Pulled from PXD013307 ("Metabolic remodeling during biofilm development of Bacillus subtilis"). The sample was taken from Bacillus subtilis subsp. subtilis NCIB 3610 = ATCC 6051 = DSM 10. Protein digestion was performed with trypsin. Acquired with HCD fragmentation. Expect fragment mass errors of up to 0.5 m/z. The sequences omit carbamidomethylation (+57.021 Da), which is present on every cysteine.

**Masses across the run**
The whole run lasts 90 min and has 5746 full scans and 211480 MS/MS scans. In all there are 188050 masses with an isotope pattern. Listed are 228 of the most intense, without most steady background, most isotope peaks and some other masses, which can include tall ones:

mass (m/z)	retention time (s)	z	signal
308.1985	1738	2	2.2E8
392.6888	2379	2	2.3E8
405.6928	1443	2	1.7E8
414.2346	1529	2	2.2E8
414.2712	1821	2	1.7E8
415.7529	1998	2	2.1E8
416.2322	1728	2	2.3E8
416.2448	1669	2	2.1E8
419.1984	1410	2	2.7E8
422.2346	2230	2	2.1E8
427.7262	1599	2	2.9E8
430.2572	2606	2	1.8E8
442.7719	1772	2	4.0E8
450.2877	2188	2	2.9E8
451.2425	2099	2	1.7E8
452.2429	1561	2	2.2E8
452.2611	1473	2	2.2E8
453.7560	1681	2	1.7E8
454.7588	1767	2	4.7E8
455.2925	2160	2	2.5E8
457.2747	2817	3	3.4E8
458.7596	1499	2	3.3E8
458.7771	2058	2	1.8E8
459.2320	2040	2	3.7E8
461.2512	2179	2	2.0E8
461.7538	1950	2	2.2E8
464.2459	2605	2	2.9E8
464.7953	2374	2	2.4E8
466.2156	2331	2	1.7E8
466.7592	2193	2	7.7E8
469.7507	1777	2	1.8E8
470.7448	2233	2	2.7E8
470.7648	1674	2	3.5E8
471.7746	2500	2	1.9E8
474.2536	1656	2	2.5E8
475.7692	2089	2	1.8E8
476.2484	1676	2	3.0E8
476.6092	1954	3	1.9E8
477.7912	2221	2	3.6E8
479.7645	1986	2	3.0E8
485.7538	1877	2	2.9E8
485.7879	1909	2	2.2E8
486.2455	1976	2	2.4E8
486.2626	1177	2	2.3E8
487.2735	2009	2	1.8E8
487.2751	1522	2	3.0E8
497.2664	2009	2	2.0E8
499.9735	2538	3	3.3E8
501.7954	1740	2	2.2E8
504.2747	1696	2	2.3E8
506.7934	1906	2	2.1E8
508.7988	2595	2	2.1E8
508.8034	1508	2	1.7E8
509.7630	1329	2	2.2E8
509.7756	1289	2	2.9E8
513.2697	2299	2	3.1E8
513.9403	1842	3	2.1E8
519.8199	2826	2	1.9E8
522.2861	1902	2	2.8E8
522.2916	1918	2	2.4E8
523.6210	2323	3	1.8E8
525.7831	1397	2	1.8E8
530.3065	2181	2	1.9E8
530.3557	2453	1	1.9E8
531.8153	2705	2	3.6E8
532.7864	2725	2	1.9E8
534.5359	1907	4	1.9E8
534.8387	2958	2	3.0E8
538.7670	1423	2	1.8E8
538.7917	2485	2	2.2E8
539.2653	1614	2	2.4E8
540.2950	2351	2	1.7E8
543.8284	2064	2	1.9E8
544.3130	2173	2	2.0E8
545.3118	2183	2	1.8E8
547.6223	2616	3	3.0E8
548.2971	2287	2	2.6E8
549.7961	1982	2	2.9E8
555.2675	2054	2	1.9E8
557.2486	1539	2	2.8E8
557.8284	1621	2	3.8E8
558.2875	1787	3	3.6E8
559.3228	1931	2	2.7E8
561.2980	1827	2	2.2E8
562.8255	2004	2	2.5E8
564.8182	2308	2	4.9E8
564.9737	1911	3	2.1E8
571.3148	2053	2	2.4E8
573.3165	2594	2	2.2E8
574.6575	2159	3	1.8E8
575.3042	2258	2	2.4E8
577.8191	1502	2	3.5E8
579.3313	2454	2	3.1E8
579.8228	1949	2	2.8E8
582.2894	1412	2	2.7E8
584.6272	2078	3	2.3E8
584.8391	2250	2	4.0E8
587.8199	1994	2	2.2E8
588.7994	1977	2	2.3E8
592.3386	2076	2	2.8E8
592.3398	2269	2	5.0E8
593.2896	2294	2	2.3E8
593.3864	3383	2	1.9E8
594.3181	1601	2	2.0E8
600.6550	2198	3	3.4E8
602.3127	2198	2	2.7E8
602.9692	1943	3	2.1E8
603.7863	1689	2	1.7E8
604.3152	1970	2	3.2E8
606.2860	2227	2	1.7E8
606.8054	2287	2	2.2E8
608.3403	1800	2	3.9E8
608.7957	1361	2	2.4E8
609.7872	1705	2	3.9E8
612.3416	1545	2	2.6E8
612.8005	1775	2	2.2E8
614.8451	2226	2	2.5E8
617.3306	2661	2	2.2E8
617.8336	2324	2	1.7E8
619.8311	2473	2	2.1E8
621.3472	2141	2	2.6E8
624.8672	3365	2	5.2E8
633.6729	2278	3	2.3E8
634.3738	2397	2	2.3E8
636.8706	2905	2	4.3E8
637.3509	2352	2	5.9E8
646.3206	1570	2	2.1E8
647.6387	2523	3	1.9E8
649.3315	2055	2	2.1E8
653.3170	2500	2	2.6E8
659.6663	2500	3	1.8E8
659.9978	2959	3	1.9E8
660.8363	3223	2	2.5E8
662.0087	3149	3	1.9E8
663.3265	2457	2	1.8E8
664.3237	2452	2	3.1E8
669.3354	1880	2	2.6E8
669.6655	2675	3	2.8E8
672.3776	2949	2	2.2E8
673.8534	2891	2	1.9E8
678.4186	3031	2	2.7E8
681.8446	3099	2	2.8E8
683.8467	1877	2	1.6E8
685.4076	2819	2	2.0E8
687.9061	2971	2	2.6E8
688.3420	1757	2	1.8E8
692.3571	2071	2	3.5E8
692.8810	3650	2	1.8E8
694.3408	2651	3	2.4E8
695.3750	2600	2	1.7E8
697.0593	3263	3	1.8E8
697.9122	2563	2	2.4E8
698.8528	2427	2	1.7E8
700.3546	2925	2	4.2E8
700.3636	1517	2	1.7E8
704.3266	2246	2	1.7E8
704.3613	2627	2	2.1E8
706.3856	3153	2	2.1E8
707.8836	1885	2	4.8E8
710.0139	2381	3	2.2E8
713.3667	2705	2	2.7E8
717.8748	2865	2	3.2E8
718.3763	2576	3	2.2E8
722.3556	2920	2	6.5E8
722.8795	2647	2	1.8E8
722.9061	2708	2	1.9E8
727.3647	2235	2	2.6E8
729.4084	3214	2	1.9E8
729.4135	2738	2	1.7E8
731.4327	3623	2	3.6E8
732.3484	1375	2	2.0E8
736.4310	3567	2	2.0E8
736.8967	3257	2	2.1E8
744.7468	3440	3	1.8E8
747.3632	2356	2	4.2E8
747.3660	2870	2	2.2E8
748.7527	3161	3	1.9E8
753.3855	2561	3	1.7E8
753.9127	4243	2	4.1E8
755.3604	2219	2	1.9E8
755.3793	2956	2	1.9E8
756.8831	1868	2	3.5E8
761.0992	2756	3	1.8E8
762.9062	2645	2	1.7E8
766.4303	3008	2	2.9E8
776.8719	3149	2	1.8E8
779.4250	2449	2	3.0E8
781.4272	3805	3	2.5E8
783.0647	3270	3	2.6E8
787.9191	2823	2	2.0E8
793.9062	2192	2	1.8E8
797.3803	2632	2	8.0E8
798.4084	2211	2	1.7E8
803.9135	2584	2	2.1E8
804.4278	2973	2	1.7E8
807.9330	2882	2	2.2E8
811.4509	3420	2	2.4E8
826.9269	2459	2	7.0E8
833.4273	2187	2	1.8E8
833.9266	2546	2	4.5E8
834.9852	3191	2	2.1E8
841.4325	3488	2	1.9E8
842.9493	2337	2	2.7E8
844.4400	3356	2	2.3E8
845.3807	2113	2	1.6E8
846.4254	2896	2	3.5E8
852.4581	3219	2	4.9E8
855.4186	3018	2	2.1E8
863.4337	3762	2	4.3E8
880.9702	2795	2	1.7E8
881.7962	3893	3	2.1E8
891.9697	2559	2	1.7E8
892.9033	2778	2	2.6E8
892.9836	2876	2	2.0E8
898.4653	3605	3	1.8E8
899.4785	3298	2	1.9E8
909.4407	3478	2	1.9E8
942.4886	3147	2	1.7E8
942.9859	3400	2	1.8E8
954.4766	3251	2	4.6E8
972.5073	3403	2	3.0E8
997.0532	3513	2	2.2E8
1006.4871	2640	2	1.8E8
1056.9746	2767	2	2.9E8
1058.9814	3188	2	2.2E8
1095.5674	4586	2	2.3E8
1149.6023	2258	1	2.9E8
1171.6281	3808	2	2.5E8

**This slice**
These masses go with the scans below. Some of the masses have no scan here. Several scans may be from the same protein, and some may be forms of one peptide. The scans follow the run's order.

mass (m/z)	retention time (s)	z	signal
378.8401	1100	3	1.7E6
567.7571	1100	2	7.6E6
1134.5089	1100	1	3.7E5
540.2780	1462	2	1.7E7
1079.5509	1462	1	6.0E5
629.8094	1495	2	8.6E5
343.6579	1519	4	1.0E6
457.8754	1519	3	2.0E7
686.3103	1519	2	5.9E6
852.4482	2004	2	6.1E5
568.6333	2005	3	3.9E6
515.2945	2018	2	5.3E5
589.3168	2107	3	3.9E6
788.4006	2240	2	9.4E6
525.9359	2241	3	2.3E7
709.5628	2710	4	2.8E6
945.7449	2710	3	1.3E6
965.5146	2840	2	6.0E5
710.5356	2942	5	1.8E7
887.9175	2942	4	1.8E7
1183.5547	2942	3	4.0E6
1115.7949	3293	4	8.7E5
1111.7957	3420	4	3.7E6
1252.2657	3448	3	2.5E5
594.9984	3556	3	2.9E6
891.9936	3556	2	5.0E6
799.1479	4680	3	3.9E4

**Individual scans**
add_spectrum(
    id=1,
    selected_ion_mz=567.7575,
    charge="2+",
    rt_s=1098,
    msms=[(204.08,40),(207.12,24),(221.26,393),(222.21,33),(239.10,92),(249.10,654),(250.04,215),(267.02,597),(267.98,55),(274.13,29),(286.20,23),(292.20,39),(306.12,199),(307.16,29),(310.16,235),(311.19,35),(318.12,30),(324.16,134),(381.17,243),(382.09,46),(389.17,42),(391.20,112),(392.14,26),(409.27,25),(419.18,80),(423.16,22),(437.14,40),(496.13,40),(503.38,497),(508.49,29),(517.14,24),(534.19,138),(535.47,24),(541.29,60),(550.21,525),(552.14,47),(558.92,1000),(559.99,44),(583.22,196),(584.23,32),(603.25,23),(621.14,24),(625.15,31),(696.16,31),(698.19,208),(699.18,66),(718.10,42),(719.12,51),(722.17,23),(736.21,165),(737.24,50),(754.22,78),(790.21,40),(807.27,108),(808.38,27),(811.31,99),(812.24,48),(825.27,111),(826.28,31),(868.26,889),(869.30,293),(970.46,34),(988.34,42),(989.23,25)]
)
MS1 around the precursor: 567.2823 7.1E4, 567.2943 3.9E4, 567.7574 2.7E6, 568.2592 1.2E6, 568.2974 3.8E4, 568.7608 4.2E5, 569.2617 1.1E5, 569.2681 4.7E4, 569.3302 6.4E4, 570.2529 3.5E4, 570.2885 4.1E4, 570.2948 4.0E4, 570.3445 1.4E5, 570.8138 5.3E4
Matches:
* EHGLDSDAYK: 99%
From: Asparagine--tRNA ligase (asnS, P39772)
Annotation:
mz,ion
239.10,a2
249.10,b2-H2O
267.02,b2
306.12,b3-H2O
310.16,y2
324.16,b3
381.17,y3
382.09,y3 iso1
419.18,b4-H2O
437.14,b4
496.13,y4
503.38,y9^2
534.19,b5-H2O
552.14,b5
558.92,precursor-H2O^2
583.22,y5
584.23,y5 iso1
621.14,b6-H2O
698.19,y6
699.18,y6 iso1
736.21,b7-H2O
737.24,b7-H2O iso1
754.22,b7
807.27,b8-H2O
808.38,b8-H2O iso1
811.31,y7
812.24,y7 iso1
825.27,b8
826.28,b8 iso1
868.26,y8
869.30,y8 iso1

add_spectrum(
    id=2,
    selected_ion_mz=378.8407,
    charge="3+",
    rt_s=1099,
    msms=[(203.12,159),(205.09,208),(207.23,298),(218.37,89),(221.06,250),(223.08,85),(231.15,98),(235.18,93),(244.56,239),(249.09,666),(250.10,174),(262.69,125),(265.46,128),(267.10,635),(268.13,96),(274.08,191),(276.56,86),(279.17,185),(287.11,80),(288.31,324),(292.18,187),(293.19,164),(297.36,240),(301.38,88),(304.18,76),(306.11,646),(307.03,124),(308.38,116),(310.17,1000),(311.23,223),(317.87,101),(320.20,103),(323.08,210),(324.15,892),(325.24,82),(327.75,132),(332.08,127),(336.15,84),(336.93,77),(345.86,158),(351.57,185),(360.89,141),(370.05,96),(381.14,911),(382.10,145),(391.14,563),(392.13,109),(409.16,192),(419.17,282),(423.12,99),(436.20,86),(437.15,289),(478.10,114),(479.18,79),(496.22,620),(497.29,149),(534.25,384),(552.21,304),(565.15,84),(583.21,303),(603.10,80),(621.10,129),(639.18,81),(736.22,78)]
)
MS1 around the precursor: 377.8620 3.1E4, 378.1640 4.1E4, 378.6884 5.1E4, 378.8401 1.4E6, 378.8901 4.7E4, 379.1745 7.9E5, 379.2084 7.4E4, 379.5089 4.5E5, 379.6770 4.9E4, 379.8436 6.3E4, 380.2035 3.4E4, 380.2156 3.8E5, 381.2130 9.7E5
Same neutral mass as scan 1, at another charge and at about the same time. Shared peaks include that scan's b2, b3, b4, b5, y2, y3, y4 and y5.
Matches:
* EHGLDSDAYK: 99%
From: Asparagine--tRNA ligase (asnS, P39772)
Annotation:
mz,ion
249.09,b2-H2O or y4^2
267.10,b2
276.56,b5^2
292.18,y5^2 or y2-H2O
306.11,b3-H2O
310.17,y2
320.20,b6^2
324.15,b3
381.14,y3
382.10,y3 iso1
419.17,b4-H2O
437.15,b4
496.22,y4
497.29,y4 iso1
552.21,b5
583.21,y5
639.18,b6
736.22,b7-H2O

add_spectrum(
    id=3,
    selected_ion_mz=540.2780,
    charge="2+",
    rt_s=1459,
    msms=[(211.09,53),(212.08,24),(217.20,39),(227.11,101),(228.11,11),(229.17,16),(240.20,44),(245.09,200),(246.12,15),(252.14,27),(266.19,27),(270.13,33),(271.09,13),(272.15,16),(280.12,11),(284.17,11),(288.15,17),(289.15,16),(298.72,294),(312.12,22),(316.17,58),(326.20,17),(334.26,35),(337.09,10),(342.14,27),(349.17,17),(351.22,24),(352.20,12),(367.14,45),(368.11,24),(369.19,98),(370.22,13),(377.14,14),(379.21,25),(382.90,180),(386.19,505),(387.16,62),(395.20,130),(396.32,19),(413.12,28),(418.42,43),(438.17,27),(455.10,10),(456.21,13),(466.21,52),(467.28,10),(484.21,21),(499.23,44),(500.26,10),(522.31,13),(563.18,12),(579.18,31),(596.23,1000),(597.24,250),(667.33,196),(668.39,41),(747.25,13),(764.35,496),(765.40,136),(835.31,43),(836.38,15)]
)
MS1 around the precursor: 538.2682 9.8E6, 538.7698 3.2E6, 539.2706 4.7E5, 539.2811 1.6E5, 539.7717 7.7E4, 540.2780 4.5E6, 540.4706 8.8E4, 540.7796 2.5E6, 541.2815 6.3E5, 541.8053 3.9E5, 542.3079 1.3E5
Matches:
* EDAPAPIPNR: 99%
From: Membrane protein YqfB (yqfB, P54467)
Annotation:
mz,ion
227.11,b2-H2O
245.09,b2
298.72,y5^2
316.17,b3
334.26,y6^2
369.19,y3-NH3
370.22,y3-NH3 iso1
382.90,y7^2
386.19,y3
387.16,y3 iso1
395.20,b4-H2O
396.32,b4-H2O iso1
413.12,b4
466.21,b5-H2O
467.28,b5-H2O iso1
484.21,b5
499.23,y4
500.26,y4 iso1
579.18,y5-NH3
596.23,y5
597.24,y5 iso1
667.33,y6
668.39,y6 iso1
764.35,y7
765.40,y7 iso1

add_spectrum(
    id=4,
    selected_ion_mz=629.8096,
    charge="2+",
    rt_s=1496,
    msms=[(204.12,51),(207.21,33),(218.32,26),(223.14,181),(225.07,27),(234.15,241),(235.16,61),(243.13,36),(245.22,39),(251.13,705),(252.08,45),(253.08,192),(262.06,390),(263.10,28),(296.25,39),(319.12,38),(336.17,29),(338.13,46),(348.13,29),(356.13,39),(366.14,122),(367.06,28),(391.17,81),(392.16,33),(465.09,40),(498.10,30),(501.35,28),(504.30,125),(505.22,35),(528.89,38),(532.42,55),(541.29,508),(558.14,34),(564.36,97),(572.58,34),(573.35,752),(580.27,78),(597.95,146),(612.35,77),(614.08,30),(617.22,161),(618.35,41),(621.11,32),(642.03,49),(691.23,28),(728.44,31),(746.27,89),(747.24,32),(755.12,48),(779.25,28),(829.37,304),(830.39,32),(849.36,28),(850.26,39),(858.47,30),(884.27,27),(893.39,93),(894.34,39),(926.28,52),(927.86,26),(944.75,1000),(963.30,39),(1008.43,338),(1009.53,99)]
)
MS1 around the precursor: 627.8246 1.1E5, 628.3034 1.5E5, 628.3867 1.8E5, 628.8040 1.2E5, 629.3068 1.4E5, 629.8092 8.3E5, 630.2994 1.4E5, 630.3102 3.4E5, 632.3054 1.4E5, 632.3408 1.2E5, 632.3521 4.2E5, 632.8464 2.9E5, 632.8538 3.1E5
Matches:
* IHDM[Oxidation]ELLESR: 99%
From: Asparagine--tRNA ligase (asnS, P39772)
Annotation:
mz,ion
223.14,a2
251.13,b2
262.06,y2
338.13,a3
348.13,b3-H2O
366.14,b3
367.06,b3 iso1
391.17,y3
504.30,y4
505.22,y4 iso1
564.36,y9-H2O^2
573.35,y9^2
617.22,y5
618.35,y5 iso1
728.44,y6-H2O
746.27,y6
747.24,y6 iso1
893.39,y7
894.34,y7 iso1
1008.43,y8
1009.53,y8 iso1

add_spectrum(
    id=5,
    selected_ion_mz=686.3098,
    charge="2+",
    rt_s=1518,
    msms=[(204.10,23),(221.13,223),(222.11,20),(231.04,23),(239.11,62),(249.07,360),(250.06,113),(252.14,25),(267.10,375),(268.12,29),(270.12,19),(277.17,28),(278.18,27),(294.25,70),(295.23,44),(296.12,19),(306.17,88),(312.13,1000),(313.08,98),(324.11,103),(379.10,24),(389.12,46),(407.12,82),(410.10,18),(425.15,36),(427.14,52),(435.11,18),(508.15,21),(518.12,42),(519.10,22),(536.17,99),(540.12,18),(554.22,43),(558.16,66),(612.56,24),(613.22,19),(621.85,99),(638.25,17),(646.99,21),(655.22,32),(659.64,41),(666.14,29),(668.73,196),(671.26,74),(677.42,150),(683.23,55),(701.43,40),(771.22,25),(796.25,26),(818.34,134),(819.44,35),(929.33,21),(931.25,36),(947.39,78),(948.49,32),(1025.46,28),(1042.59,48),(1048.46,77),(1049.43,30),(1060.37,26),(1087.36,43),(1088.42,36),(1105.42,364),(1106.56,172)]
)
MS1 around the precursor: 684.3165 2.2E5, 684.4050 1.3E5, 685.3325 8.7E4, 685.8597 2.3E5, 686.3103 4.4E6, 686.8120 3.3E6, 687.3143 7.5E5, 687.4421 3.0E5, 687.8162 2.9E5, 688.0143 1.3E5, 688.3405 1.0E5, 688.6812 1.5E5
Matches:
* EHGTEFLMDHR: 99%
From: Asparagine--tRNA ligase (asnS, P39772)
Annotation:
mz,ion
239.11,a2
249.07,b2-H2O
267.10,b2
306.17,b3-H2O
312.13,y2
324.11,b3
407.12,b4-H2O
410.10,y3-NH3
425.15,b4
427.14,y3
536.17,b5-H2O
554.22,b5
558.16,y4
621.85,y10^2
671.26,y5
677.42,precursor-H2O^2
683.23,b6-H2O
796.25,b7-H2O
818.34,y6
819.44,y6 iso1
929.33,y7-H2O
947.39,y7
948.49,y7 iso1
1048.46,y8
1049.43,y8 iso1
1060.37,b9
1087.36,y9-H2O
1105.42,y9
1106.56,y9 iso1

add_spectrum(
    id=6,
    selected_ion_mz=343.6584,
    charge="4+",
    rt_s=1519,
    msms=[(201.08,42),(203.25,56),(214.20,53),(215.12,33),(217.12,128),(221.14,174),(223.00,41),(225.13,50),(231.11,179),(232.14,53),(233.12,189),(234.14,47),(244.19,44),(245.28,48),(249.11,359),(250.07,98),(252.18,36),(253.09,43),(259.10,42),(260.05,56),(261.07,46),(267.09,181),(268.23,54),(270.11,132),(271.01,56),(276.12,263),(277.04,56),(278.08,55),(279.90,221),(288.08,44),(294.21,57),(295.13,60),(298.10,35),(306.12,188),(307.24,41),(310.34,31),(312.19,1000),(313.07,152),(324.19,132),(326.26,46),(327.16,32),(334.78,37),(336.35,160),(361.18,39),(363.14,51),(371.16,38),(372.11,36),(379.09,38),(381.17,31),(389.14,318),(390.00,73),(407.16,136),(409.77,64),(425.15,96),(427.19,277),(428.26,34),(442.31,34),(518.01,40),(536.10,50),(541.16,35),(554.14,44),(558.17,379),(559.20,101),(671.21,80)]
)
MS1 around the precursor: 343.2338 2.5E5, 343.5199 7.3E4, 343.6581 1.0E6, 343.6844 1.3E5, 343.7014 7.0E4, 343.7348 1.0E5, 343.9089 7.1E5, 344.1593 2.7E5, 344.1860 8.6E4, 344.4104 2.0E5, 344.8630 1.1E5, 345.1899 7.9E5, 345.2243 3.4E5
Same neutral mass as scan 5, at another charge and at about the same time. Recurring here: that scan's b2, b3, b4, b5, y2, y3, y4 and y5.
Matches:
* EHGTEFLMDHR: 99%
From: Asparagine--tRNA ligase (asnS, P39772)
Annotation:
mz,ion
249.11,b2-H2O
267.09,b2
279.90,y4^2
306.12,b3-H2O
312.19,y2
324.19,b3
336.35,y5^2
407.16,b4-H2O
425.15,b4
427.19,y3
428.26,y3 iso1
554.14,b5
558.17,y4
559.20,y4 iso1
671.21,y5

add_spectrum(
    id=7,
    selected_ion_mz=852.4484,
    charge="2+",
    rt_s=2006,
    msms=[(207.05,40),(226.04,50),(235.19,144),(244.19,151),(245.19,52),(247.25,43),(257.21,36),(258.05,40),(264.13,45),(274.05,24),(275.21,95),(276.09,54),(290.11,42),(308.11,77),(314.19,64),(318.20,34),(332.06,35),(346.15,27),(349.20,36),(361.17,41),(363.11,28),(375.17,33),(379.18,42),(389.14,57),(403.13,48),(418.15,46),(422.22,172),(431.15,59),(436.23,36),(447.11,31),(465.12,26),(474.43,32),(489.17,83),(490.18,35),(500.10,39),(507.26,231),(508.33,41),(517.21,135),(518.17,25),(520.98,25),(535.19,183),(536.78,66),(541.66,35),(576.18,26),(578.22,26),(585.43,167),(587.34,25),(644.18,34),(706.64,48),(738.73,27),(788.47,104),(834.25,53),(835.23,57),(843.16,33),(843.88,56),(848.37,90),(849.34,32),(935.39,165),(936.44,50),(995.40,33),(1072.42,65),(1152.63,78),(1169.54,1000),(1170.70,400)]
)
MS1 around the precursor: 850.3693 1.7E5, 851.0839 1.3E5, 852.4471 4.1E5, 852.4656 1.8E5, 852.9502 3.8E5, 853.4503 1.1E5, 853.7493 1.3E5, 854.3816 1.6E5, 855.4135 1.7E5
Matches:
* KYGSVPHSGFGLGLER: 99%
From: Asparagine--tRNA ligase (asnS, P39772)
Annotation:
mz,ion
264.13,a2
274.05,b2-H2O
275.21,b2-NH3
332.06,b3-NH3
349.20,b3
418.15,b4-H2O
436.23,b4
507.26,a5
517.21,b5-H2O
535.19,b5
536.78,y10^2
585.43,y11^2
587.34,y5
788.47,y15^2
848.37,y8
849.34,y8 iso1
935.39,y9
936.44,y9 iso1
1072.42,y10
1169.54,y11
1170.70,y11 iso1

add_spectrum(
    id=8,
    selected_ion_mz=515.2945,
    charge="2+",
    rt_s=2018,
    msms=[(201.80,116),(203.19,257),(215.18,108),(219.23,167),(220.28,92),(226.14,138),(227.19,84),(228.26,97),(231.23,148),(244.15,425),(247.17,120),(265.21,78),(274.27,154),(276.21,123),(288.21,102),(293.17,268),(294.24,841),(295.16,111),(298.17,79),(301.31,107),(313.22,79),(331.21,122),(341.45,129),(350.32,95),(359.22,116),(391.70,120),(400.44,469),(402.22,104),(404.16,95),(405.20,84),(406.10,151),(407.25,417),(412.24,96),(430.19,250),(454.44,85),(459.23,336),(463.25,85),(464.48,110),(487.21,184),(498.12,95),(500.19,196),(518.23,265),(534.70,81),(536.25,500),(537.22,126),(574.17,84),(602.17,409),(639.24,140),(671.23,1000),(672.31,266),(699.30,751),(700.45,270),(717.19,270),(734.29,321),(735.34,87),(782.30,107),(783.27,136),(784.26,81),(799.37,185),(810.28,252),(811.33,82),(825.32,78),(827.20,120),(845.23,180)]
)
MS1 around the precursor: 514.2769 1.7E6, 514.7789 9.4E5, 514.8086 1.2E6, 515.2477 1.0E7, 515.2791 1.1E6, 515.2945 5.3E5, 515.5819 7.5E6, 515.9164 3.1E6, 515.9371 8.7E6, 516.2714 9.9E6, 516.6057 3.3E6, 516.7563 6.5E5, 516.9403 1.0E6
Matches: unassigned

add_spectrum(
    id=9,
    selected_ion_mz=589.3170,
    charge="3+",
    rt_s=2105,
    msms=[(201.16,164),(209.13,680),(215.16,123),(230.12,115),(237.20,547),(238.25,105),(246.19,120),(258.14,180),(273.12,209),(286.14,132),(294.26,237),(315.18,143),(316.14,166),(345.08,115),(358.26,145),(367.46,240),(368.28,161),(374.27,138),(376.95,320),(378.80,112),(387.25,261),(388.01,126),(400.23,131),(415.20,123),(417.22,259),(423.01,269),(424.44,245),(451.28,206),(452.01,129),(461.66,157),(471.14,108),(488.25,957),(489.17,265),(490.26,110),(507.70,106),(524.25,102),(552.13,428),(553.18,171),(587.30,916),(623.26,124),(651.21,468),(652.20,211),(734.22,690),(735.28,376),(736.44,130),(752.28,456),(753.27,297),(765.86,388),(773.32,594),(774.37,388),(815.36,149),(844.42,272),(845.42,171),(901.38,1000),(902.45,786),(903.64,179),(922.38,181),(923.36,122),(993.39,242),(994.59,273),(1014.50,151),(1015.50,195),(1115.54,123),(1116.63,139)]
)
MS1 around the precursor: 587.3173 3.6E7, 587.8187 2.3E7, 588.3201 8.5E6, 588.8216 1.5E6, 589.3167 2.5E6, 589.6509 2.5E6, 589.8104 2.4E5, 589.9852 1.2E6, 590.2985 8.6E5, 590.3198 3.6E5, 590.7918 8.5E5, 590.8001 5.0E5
Matches:
* HVGEEVTIGAWVANKR: 99%
From: Asparagine--tRNA ligase (asnS, P39772)
Annotation:
mz,ion
209.13,a2 or y3^2
237.20,b2
286.14,y2-NH3
294.26,y5^2 or b3
376.95,b7^2
387.25,y6^2
417.22,y3
423.01,b4 or y7^2
451.28,y8^2
461.66,b9^2
471.14,y4-NH3
488.25,y4
489.17,y4 iso1
507.70,y9^2
552.13,b5
553.18,b5 iso1
587.30,y5
623.26,a6
651.21,b6
652.20,b6 iso1
734.22,b7-H2O
735.28,b7-H2O iso1
752.28,b7
765.86,y14^2
773.32,y6
815.36,y15^2
844.42,y7
845.42,y7 iso1
901.38,y8
922.38,b9
923.36,b9 iso1
993.39,b10
1014.50,y9
1115.54,y10

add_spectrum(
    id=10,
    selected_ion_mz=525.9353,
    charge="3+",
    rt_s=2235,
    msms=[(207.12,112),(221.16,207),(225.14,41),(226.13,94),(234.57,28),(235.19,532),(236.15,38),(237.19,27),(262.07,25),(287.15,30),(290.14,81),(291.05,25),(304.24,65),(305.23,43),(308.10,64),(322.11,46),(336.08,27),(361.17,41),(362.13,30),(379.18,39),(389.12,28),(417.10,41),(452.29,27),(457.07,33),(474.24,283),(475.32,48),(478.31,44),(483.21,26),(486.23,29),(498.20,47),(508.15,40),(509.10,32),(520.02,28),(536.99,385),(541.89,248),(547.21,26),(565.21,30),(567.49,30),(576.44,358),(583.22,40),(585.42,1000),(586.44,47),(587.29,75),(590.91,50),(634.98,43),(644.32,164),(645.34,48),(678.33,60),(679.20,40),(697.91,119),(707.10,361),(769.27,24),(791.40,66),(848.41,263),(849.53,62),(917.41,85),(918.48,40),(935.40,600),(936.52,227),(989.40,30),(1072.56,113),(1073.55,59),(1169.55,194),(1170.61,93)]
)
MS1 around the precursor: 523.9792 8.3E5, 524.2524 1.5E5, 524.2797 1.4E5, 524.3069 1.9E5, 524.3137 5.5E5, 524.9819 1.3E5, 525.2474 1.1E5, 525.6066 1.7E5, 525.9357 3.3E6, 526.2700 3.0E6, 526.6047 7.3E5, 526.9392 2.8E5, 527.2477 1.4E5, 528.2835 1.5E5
Compared with scan 7, this peptide measures about 128.10 Da lighter. The peaks in common include scan 7's y5, y8, y9, y10, y10^2, y11 and y11^2. Moved by the same mass: that scan's b3 to 221.16 (b2 here), b4 to 308.10 (b3 here).
Matches:
* YGSVPHSGFGLGLER: 99%
From: Asparagine--tRNA ligase (asnS, P39772)
Annotation:
mz,ion
221.16,b2
290.14,b3-H2O
304.24,y2
308.10,b3
379.18,a4
389.12,b4-H2O
474.24,y4
475.32,y4 iso1
536.99,y10^2
576.44,y11-H2O^2
585.42,y11^2
587.29,y5
634.98,y12^2
644.32,y6
645.34,y6 iso1
678.33,y13^2
697.91,y14-H2O^2
707.10,y14^2
791.40,y7
848.41,y8
849.53,y8 iso1
917.41,y9-H2O
918.48,y9-H2O iso1
935.40,y9
936.52,y9 iso1
989.40,b10
1072.56,y10
1073.55,y10 iso1
1169.55,y11
1170.61,y11 iso1

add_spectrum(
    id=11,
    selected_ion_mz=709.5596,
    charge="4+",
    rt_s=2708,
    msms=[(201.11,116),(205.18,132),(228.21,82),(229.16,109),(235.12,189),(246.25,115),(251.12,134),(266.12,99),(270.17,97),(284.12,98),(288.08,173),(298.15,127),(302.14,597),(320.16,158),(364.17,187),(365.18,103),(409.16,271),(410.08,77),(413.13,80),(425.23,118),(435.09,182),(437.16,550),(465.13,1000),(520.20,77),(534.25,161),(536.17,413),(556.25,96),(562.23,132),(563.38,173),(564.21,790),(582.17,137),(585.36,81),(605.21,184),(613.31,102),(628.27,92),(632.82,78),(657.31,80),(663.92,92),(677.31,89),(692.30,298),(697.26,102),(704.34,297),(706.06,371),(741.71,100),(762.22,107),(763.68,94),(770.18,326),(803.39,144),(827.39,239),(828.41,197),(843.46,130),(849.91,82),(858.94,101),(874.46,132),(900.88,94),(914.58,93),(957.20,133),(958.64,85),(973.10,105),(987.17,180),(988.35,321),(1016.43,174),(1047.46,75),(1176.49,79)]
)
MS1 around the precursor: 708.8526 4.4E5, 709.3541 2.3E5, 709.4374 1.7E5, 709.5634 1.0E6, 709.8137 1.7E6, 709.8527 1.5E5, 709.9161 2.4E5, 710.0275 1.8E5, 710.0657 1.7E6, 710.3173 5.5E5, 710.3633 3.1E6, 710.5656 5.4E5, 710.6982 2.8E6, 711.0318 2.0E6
Matches:
* GFDDIEWGDDFGAPHETAIAEHYDK: 99%
From: Asparagine--tRNA ligase (asnS, P39772)
Annotation:
mz,ion
205.18,b2
302.14,b3-H2O
320.16,b3
425.23,y3
435.09,b4
520.20,a5
562.23,y4
657.31,y11^2
677.31,b6
704.34,b13-H2O^2
706.06,y12^2
741.71,y13^2
762.22,y6 or b14^2
763.68,y20^3
770.18,y14^2
843.46,y15^2
858.94,b23^3
900.88,y16^2
958.64,y17^2
987.17,y18^2
1047.46,y9
1176.49,y10

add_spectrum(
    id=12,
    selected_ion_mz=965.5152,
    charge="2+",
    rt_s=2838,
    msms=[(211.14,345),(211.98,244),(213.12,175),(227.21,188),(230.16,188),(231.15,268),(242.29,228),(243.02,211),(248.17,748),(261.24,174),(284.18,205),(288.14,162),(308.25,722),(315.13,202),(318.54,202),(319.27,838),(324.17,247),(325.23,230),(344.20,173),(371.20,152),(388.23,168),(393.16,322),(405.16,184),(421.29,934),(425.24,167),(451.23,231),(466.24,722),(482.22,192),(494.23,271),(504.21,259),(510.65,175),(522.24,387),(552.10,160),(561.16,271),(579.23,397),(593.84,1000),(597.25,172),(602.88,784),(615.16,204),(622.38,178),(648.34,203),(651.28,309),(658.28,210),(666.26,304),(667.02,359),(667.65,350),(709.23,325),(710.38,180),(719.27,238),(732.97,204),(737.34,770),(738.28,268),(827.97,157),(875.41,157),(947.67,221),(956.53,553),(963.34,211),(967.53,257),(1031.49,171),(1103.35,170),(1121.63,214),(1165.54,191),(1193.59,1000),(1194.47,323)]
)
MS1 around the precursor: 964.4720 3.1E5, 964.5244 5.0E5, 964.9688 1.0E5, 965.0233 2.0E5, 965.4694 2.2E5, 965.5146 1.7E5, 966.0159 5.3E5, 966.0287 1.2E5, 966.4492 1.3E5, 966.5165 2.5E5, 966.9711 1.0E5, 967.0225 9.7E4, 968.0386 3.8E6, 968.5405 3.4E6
Matches:
* PPILTGSAPEGTTELFATK: 99%
From: Asparagine--tRNA ligase (asnS, P39772)
Annotation:
mz,ion
230.16,y2-H2O
231.15,y2-NH3
248.17,y2
308.25,b3
319.27,y3
421.29,b4
466.24,y4
494.23,a5
504.21,b5-H2O
522.24,b5
579.23,y5 or b6
597.25,y11^2
648.34,b7-H2O
666.26,b7
719.27,b8-H2O
737.34,b8
738.28,b8 iso1
956.53,precursor-H2O^2
963.34,b10
967.53,y9
1121.63,b12
1193.59,y11
1194.47,y11 iso1

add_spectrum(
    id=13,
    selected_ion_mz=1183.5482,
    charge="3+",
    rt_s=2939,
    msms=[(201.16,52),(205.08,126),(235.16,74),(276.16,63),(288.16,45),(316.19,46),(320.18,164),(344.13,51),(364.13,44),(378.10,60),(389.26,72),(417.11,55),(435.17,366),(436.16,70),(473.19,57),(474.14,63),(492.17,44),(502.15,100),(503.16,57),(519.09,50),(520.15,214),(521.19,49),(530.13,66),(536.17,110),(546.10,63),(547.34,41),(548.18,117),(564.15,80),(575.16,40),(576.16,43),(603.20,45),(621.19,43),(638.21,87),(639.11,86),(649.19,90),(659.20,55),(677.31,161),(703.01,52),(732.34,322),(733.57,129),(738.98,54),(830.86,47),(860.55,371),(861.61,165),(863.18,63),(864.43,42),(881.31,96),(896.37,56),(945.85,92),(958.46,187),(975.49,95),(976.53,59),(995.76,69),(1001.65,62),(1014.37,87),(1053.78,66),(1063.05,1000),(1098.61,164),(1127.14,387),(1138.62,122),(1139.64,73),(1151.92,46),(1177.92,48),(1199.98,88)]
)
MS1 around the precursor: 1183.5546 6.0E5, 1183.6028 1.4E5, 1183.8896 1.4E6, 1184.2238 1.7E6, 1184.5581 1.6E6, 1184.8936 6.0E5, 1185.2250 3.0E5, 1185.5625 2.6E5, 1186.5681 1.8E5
Against scan 11, the neutral mass is about 713.41 Da heavier. Shared peaks include that scan's b2, b3, b4 and b6. Shifted by that mass, divided by the ion's charge: that scan's y3 to 1138.62 (y9 here), y11^2 to 1014.37 (y17^2 here), y12^2 to 1063.05 (y18^2 here), y15^2 to 1199.98 (y21^2 here).
Matches:
* GFDDIEWGDDFGAPHETAIAEHYDKPVFITR: 99%
From: Asparagine--tRNA ligase (asnS, P39772)
Annotation:
mz,ion
205.08,b2
276.16,y2
320.18,b3
389.26,y3
417.11,b4-H2O
435.17,b4
436.16,b4 iso1
520.15,a5
530.13,b5-H2O
536.17,y4
548.18,b5
649.19,a6 or b11^2
659.20,b6-H2O
677.31,b6
732.34,y6
860.55,y7
861.61,y7 iso1
881.31,y15^2
945.85,b17^2 or y16^2
958.46,y25^3 or y8-NH3
975.49,y8
976.53,y8 iso1
1014.37,y17^2
1063.05,y18^2
1138.62,y9
1139.64,y9 iso1
1199.98,y21^2

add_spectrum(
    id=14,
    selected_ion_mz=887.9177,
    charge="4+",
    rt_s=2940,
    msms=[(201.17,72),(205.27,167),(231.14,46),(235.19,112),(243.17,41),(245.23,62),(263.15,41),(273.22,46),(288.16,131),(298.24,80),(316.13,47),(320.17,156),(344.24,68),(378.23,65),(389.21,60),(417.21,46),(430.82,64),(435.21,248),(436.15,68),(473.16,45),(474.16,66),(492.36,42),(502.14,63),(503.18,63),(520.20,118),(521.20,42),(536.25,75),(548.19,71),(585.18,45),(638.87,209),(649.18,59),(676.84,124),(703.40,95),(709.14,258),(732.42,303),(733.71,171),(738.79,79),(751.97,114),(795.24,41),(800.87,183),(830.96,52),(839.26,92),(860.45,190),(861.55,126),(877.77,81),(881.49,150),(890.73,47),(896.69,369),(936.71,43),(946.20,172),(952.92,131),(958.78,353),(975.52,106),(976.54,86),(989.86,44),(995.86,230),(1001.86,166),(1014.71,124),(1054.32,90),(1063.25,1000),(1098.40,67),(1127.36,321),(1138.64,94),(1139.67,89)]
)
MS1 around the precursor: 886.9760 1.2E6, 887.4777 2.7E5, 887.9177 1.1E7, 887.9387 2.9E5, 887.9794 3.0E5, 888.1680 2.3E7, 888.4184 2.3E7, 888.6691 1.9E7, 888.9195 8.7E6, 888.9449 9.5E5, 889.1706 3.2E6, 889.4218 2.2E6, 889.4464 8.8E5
The same neutral mass as scan 13, in a different charge state and at about the same time. Recurring here: scan 13's b4, b5, y3, y4, y6, y7, y8 and y9.
Matches:
* GFDDIEWGDDFGAPHETAIAEHYDKPVFITR: 99%
From: Asparagine--tRNA ligase (asnS, P39772)
Annotation:
mz,ion
205.27,b2
320.17,b3
389.21,y3
417.21,b4-H2O
430.82,y7^2
435.21,b4
436.15,b4 iso1
520.20,a5
536.25,y4
548.19,b5
732.42,y6
860.45,y7
861.55,y7 iso1
975.52,y8
1054.32,b28^3 or y18-NH3^2
1098.40,y19^2
1138.64,y9

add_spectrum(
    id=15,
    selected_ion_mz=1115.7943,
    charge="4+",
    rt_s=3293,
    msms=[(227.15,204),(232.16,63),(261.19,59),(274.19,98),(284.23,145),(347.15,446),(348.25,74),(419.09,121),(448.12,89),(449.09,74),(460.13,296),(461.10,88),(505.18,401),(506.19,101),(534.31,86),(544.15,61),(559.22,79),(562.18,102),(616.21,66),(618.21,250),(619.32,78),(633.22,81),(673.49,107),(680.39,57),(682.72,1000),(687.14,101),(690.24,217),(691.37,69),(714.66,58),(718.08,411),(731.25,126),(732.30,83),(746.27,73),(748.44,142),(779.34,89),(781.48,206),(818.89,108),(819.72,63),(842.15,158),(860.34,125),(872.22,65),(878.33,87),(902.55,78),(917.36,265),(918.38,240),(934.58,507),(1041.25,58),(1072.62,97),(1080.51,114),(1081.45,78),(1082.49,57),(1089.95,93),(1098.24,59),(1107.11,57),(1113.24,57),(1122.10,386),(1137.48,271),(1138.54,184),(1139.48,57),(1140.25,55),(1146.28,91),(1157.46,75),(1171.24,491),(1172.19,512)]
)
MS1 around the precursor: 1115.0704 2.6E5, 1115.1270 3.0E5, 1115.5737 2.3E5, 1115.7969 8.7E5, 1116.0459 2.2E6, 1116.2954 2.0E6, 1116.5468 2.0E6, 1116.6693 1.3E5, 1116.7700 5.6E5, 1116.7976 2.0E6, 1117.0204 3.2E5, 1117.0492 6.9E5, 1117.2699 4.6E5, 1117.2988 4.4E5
Matches:
* YPTSLKPFYM[Oxidation]QPASDREDVVLCADLIAPEGYGEIIGGSER: 99%
From: Asparagine--tRNA ligase (asnS, P39772)
Annotation:
mz,ion
448.12,y4
505.18,y5
506.19,y5 iso1
544.15,b5-H2O
562.18,b5
618.21,y6
619.32,y6 iso1
682.72,y13^2
690.24,b6
691.37,b6 iso1
718.08,y14^2
731.25,y7
818.89,b21^3
860.34,y8
917.36,y9
934.58,b8 or b24^3
1080.51,y10
1081.45,y10 iso1
1122.10,y31^3
1137.48,y11
1138.54,y11 iso1
1171.24,b20^2

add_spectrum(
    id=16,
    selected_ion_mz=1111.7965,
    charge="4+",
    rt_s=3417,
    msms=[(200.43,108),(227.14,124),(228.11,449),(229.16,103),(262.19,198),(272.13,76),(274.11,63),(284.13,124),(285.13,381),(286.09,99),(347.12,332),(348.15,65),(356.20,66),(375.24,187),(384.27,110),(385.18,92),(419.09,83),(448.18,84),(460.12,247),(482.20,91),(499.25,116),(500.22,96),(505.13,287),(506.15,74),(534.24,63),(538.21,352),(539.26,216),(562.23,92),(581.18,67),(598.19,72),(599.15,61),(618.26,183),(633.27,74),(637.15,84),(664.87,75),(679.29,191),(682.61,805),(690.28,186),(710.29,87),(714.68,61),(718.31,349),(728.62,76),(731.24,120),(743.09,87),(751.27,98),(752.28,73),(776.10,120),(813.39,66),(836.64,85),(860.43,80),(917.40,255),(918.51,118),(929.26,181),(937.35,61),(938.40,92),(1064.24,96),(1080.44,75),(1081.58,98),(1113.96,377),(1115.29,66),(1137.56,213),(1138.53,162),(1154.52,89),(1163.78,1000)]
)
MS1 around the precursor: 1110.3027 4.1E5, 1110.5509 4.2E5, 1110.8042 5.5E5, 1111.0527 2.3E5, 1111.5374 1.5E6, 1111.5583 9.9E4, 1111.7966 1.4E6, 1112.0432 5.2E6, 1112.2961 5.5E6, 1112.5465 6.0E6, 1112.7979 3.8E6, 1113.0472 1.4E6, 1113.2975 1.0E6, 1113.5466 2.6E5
Compared with scan 15, this peptide measures about 15.99 Da lighter. The peaks in common include that scan's y4, y5, y6, y7, y8, y9, y11 and y13^2.
Matches:
* YPTSLKPFYMQPASDREDVVLCADLIAPEGYGEIIGGSER: 90%
From: Asparagine--tRNA ligase (asnS, P39772)
Annotation:
mz,ion
448.18,y4
505.13,y5
506.15,y5 iso1
534.24,a5
562.23,b5
618.26,y6
679.29,b11^2
682.61,y13^2
690.28,b6
718.31,y14^2 or b12-H2O^2
731.24,y7
860.43,y8
917.40,y9
918.51,y9 iso1
1113.96,b19^2
1137.56,y11
1138.53,y11 iso1
1154.52,b20-NH3^2 or b20-H2O^2

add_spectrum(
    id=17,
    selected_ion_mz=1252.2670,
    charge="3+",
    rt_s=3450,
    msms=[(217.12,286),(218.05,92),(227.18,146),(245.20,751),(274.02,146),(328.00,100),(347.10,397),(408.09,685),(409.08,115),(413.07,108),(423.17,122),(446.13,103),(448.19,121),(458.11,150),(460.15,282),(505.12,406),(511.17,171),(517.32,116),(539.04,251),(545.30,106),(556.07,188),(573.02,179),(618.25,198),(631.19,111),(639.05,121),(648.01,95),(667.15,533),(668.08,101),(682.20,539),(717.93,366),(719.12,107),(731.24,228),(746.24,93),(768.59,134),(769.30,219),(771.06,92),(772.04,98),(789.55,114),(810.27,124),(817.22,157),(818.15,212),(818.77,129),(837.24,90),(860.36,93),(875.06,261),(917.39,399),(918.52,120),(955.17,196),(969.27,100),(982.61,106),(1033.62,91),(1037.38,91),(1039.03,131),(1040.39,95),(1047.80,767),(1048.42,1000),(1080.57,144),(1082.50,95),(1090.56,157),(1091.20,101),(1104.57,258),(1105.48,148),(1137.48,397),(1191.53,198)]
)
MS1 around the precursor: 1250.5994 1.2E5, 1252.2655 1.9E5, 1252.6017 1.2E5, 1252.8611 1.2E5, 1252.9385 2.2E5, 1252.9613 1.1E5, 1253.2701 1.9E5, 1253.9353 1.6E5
Against scan 16, this peptide measures about 689.38 Da lighter. The peaks in common include that scan's y4, y5, y6, y7, y8, y9, y11 and y13^2.
Matches:
* PFYMQPASDREDVVLCADLIAPEGYGEIIGGSER: 99%
From: Asparagine--tRNA ligase (asnS, P39772)
Annotation:
mz,ion
217.12,a2
245.20,b2
408.09,b3
409.08,b3 iso1
448.19,y4
505.12,y5
511.17,a4
618.25,y6
667.15,b5
668.08,b5 iso1
682.20,y13^2
717.93,y14^2
731.24,y7
746.24,b6-H2O
860.36,y8
875.06,b15^2
917.39,y9
918.52,y9 iso1
1037.38,b9
1039.03,b18-H2O^2
1048.42,b18^2
1080.57,y10
1104.57,b19^2
1137.48,y11

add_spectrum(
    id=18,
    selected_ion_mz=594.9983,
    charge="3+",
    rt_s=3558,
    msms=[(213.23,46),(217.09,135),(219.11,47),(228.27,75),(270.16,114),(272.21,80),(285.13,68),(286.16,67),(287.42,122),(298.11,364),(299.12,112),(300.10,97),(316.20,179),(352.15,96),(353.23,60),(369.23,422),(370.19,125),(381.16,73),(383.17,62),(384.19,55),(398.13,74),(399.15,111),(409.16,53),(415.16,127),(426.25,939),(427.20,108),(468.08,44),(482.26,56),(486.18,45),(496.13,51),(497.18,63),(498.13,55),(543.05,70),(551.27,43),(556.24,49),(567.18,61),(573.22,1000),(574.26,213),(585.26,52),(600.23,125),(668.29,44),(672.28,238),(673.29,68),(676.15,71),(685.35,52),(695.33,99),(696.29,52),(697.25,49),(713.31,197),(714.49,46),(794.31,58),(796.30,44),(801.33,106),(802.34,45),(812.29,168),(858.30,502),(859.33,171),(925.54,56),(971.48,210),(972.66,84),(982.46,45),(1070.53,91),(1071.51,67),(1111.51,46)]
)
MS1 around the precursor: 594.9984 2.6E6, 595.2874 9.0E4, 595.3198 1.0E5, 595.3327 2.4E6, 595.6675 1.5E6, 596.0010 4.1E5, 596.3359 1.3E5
Matches:
* DTVVQGIVLGEVFGPPR: 99%
From: Membrane protein YqfB (yqfB, P54467)
Annotation:
mz,ion
217.09,b2
272.21,y2 or b5^2
298.11,b3-H2O
316.20,b3
352.15,y3-NH3
369.23,y3
370.19,y3 iso1
409.16,y4-NH3
415.16,b4
426.25,y4
427.20,y4 iso1
486.18,y9^2
573.22,y5
574.26,y5 iso1
600.23,b6
672.28,y6
673.29,y6 iso1
695.33,b7-H2O
713.31,b7
714.49,b7 iso1
801.33,y7
802.34,y7 iso1
812.29,b8
858.30,y8
859.33,y8 iso1
925.54,b9
971.48,y9
972.66,y9 iso1
982.46,b10
1070.53,y10
1071.51,y10 iso1
1111.51,b11

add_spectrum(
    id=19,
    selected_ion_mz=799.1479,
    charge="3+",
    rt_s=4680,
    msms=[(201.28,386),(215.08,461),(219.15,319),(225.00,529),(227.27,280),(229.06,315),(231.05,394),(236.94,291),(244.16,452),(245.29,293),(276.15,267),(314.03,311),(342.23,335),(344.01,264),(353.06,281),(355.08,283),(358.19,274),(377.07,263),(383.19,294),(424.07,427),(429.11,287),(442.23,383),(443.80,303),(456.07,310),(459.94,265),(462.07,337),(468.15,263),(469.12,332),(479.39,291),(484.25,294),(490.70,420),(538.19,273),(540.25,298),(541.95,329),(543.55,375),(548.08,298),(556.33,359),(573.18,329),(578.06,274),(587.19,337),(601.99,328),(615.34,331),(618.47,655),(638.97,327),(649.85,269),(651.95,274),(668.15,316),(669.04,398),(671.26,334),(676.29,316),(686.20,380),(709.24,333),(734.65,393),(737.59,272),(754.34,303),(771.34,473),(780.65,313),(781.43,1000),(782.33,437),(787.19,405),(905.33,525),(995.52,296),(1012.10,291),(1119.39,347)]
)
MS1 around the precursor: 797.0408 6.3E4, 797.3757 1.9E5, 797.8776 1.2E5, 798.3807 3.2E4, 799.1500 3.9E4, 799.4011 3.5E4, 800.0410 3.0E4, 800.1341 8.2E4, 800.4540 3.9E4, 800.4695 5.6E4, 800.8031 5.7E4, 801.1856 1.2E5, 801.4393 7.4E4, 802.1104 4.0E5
Matches: no reliable match

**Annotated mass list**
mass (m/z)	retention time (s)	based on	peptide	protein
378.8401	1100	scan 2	EHGLDSDAYK	asnS
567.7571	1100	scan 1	EHGLDSDAYK	asnS
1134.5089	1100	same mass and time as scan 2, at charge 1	EHGLDSDAYK	asnS
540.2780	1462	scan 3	EDAPAPIPNR	yqfB
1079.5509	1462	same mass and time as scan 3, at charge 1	EDAPAPIPNR	yqfB
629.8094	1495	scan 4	IHDM[Oxidation]ELLESR	asnS
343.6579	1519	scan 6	EHGTEFLMDHR	asnS
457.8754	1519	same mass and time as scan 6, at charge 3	EHGTEFLMDHR	asnS
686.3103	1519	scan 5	EHGTEFLMDHR	asnS
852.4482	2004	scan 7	KYGSVPHSGFGLGLER	asnS
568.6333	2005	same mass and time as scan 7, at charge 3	KYGSVPHSGFGLGLER	asnS
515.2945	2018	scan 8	no label	-
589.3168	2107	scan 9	HVGEEVTIGAWVANKR	asnS
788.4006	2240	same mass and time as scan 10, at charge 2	YGSVPHSGFGLGLER	asnS
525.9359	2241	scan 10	YGSVPHSGFGLGLER	asnS
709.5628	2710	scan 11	GFDDIEWGDDFGAPHETAIAEHYDK	asnS
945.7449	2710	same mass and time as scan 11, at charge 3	GFDDIEWGDDFGAPHETAIAEHYDK	asnS
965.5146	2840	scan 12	PPILTGSAPEGTTELFATK	asnS
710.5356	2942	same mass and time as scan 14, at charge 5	GFDDIEWGDDFGAPHETAIAEHYDKPVFITR	asnS
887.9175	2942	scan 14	GFDDIEWGDDFGAPHETAIAEHYDKPVFITR	asnS
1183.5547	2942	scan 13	GFDDIEWGDDFGAPHETAIAEHYDKPVFITR	asnS
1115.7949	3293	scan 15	YPTSLKPFYM[Oxidation]QPASDREDVVLCADLIAPEGYGEIIGGSER	asnS
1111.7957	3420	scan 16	YPTSLKPFYMQPASDREDVVLCADLIAPEGYGEIIGGSER	asnS
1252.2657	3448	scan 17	PFYMQPASDREDVVLCADLIAPEGYGEIIGGSER	asnS
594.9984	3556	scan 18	DTVVQGIVLGEVFGPPR	yqfB
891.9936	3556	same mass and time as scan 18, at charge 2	DTVVQGIVLGEVFGPPR	yqfB
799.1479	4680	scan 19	no label	-

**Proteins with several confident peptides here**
- Scans 1, 2, 4, 5, 6, 7, 9, 10, 11, 12, 13, 14, 15, 16 and 17: 11 peptides of Asparagine--tRNA ligase (asnS, P39772). These scans cover residues 11-26, 107-117, 154-172, 290-370, 373-382 and 389-404 of its 430 residues.
- Scans 3 and 18: 2 peptides of Membrane protein YqfB (yqfB, P54467). These scans cover residues 54-63 and 109-125 of its 139 residues.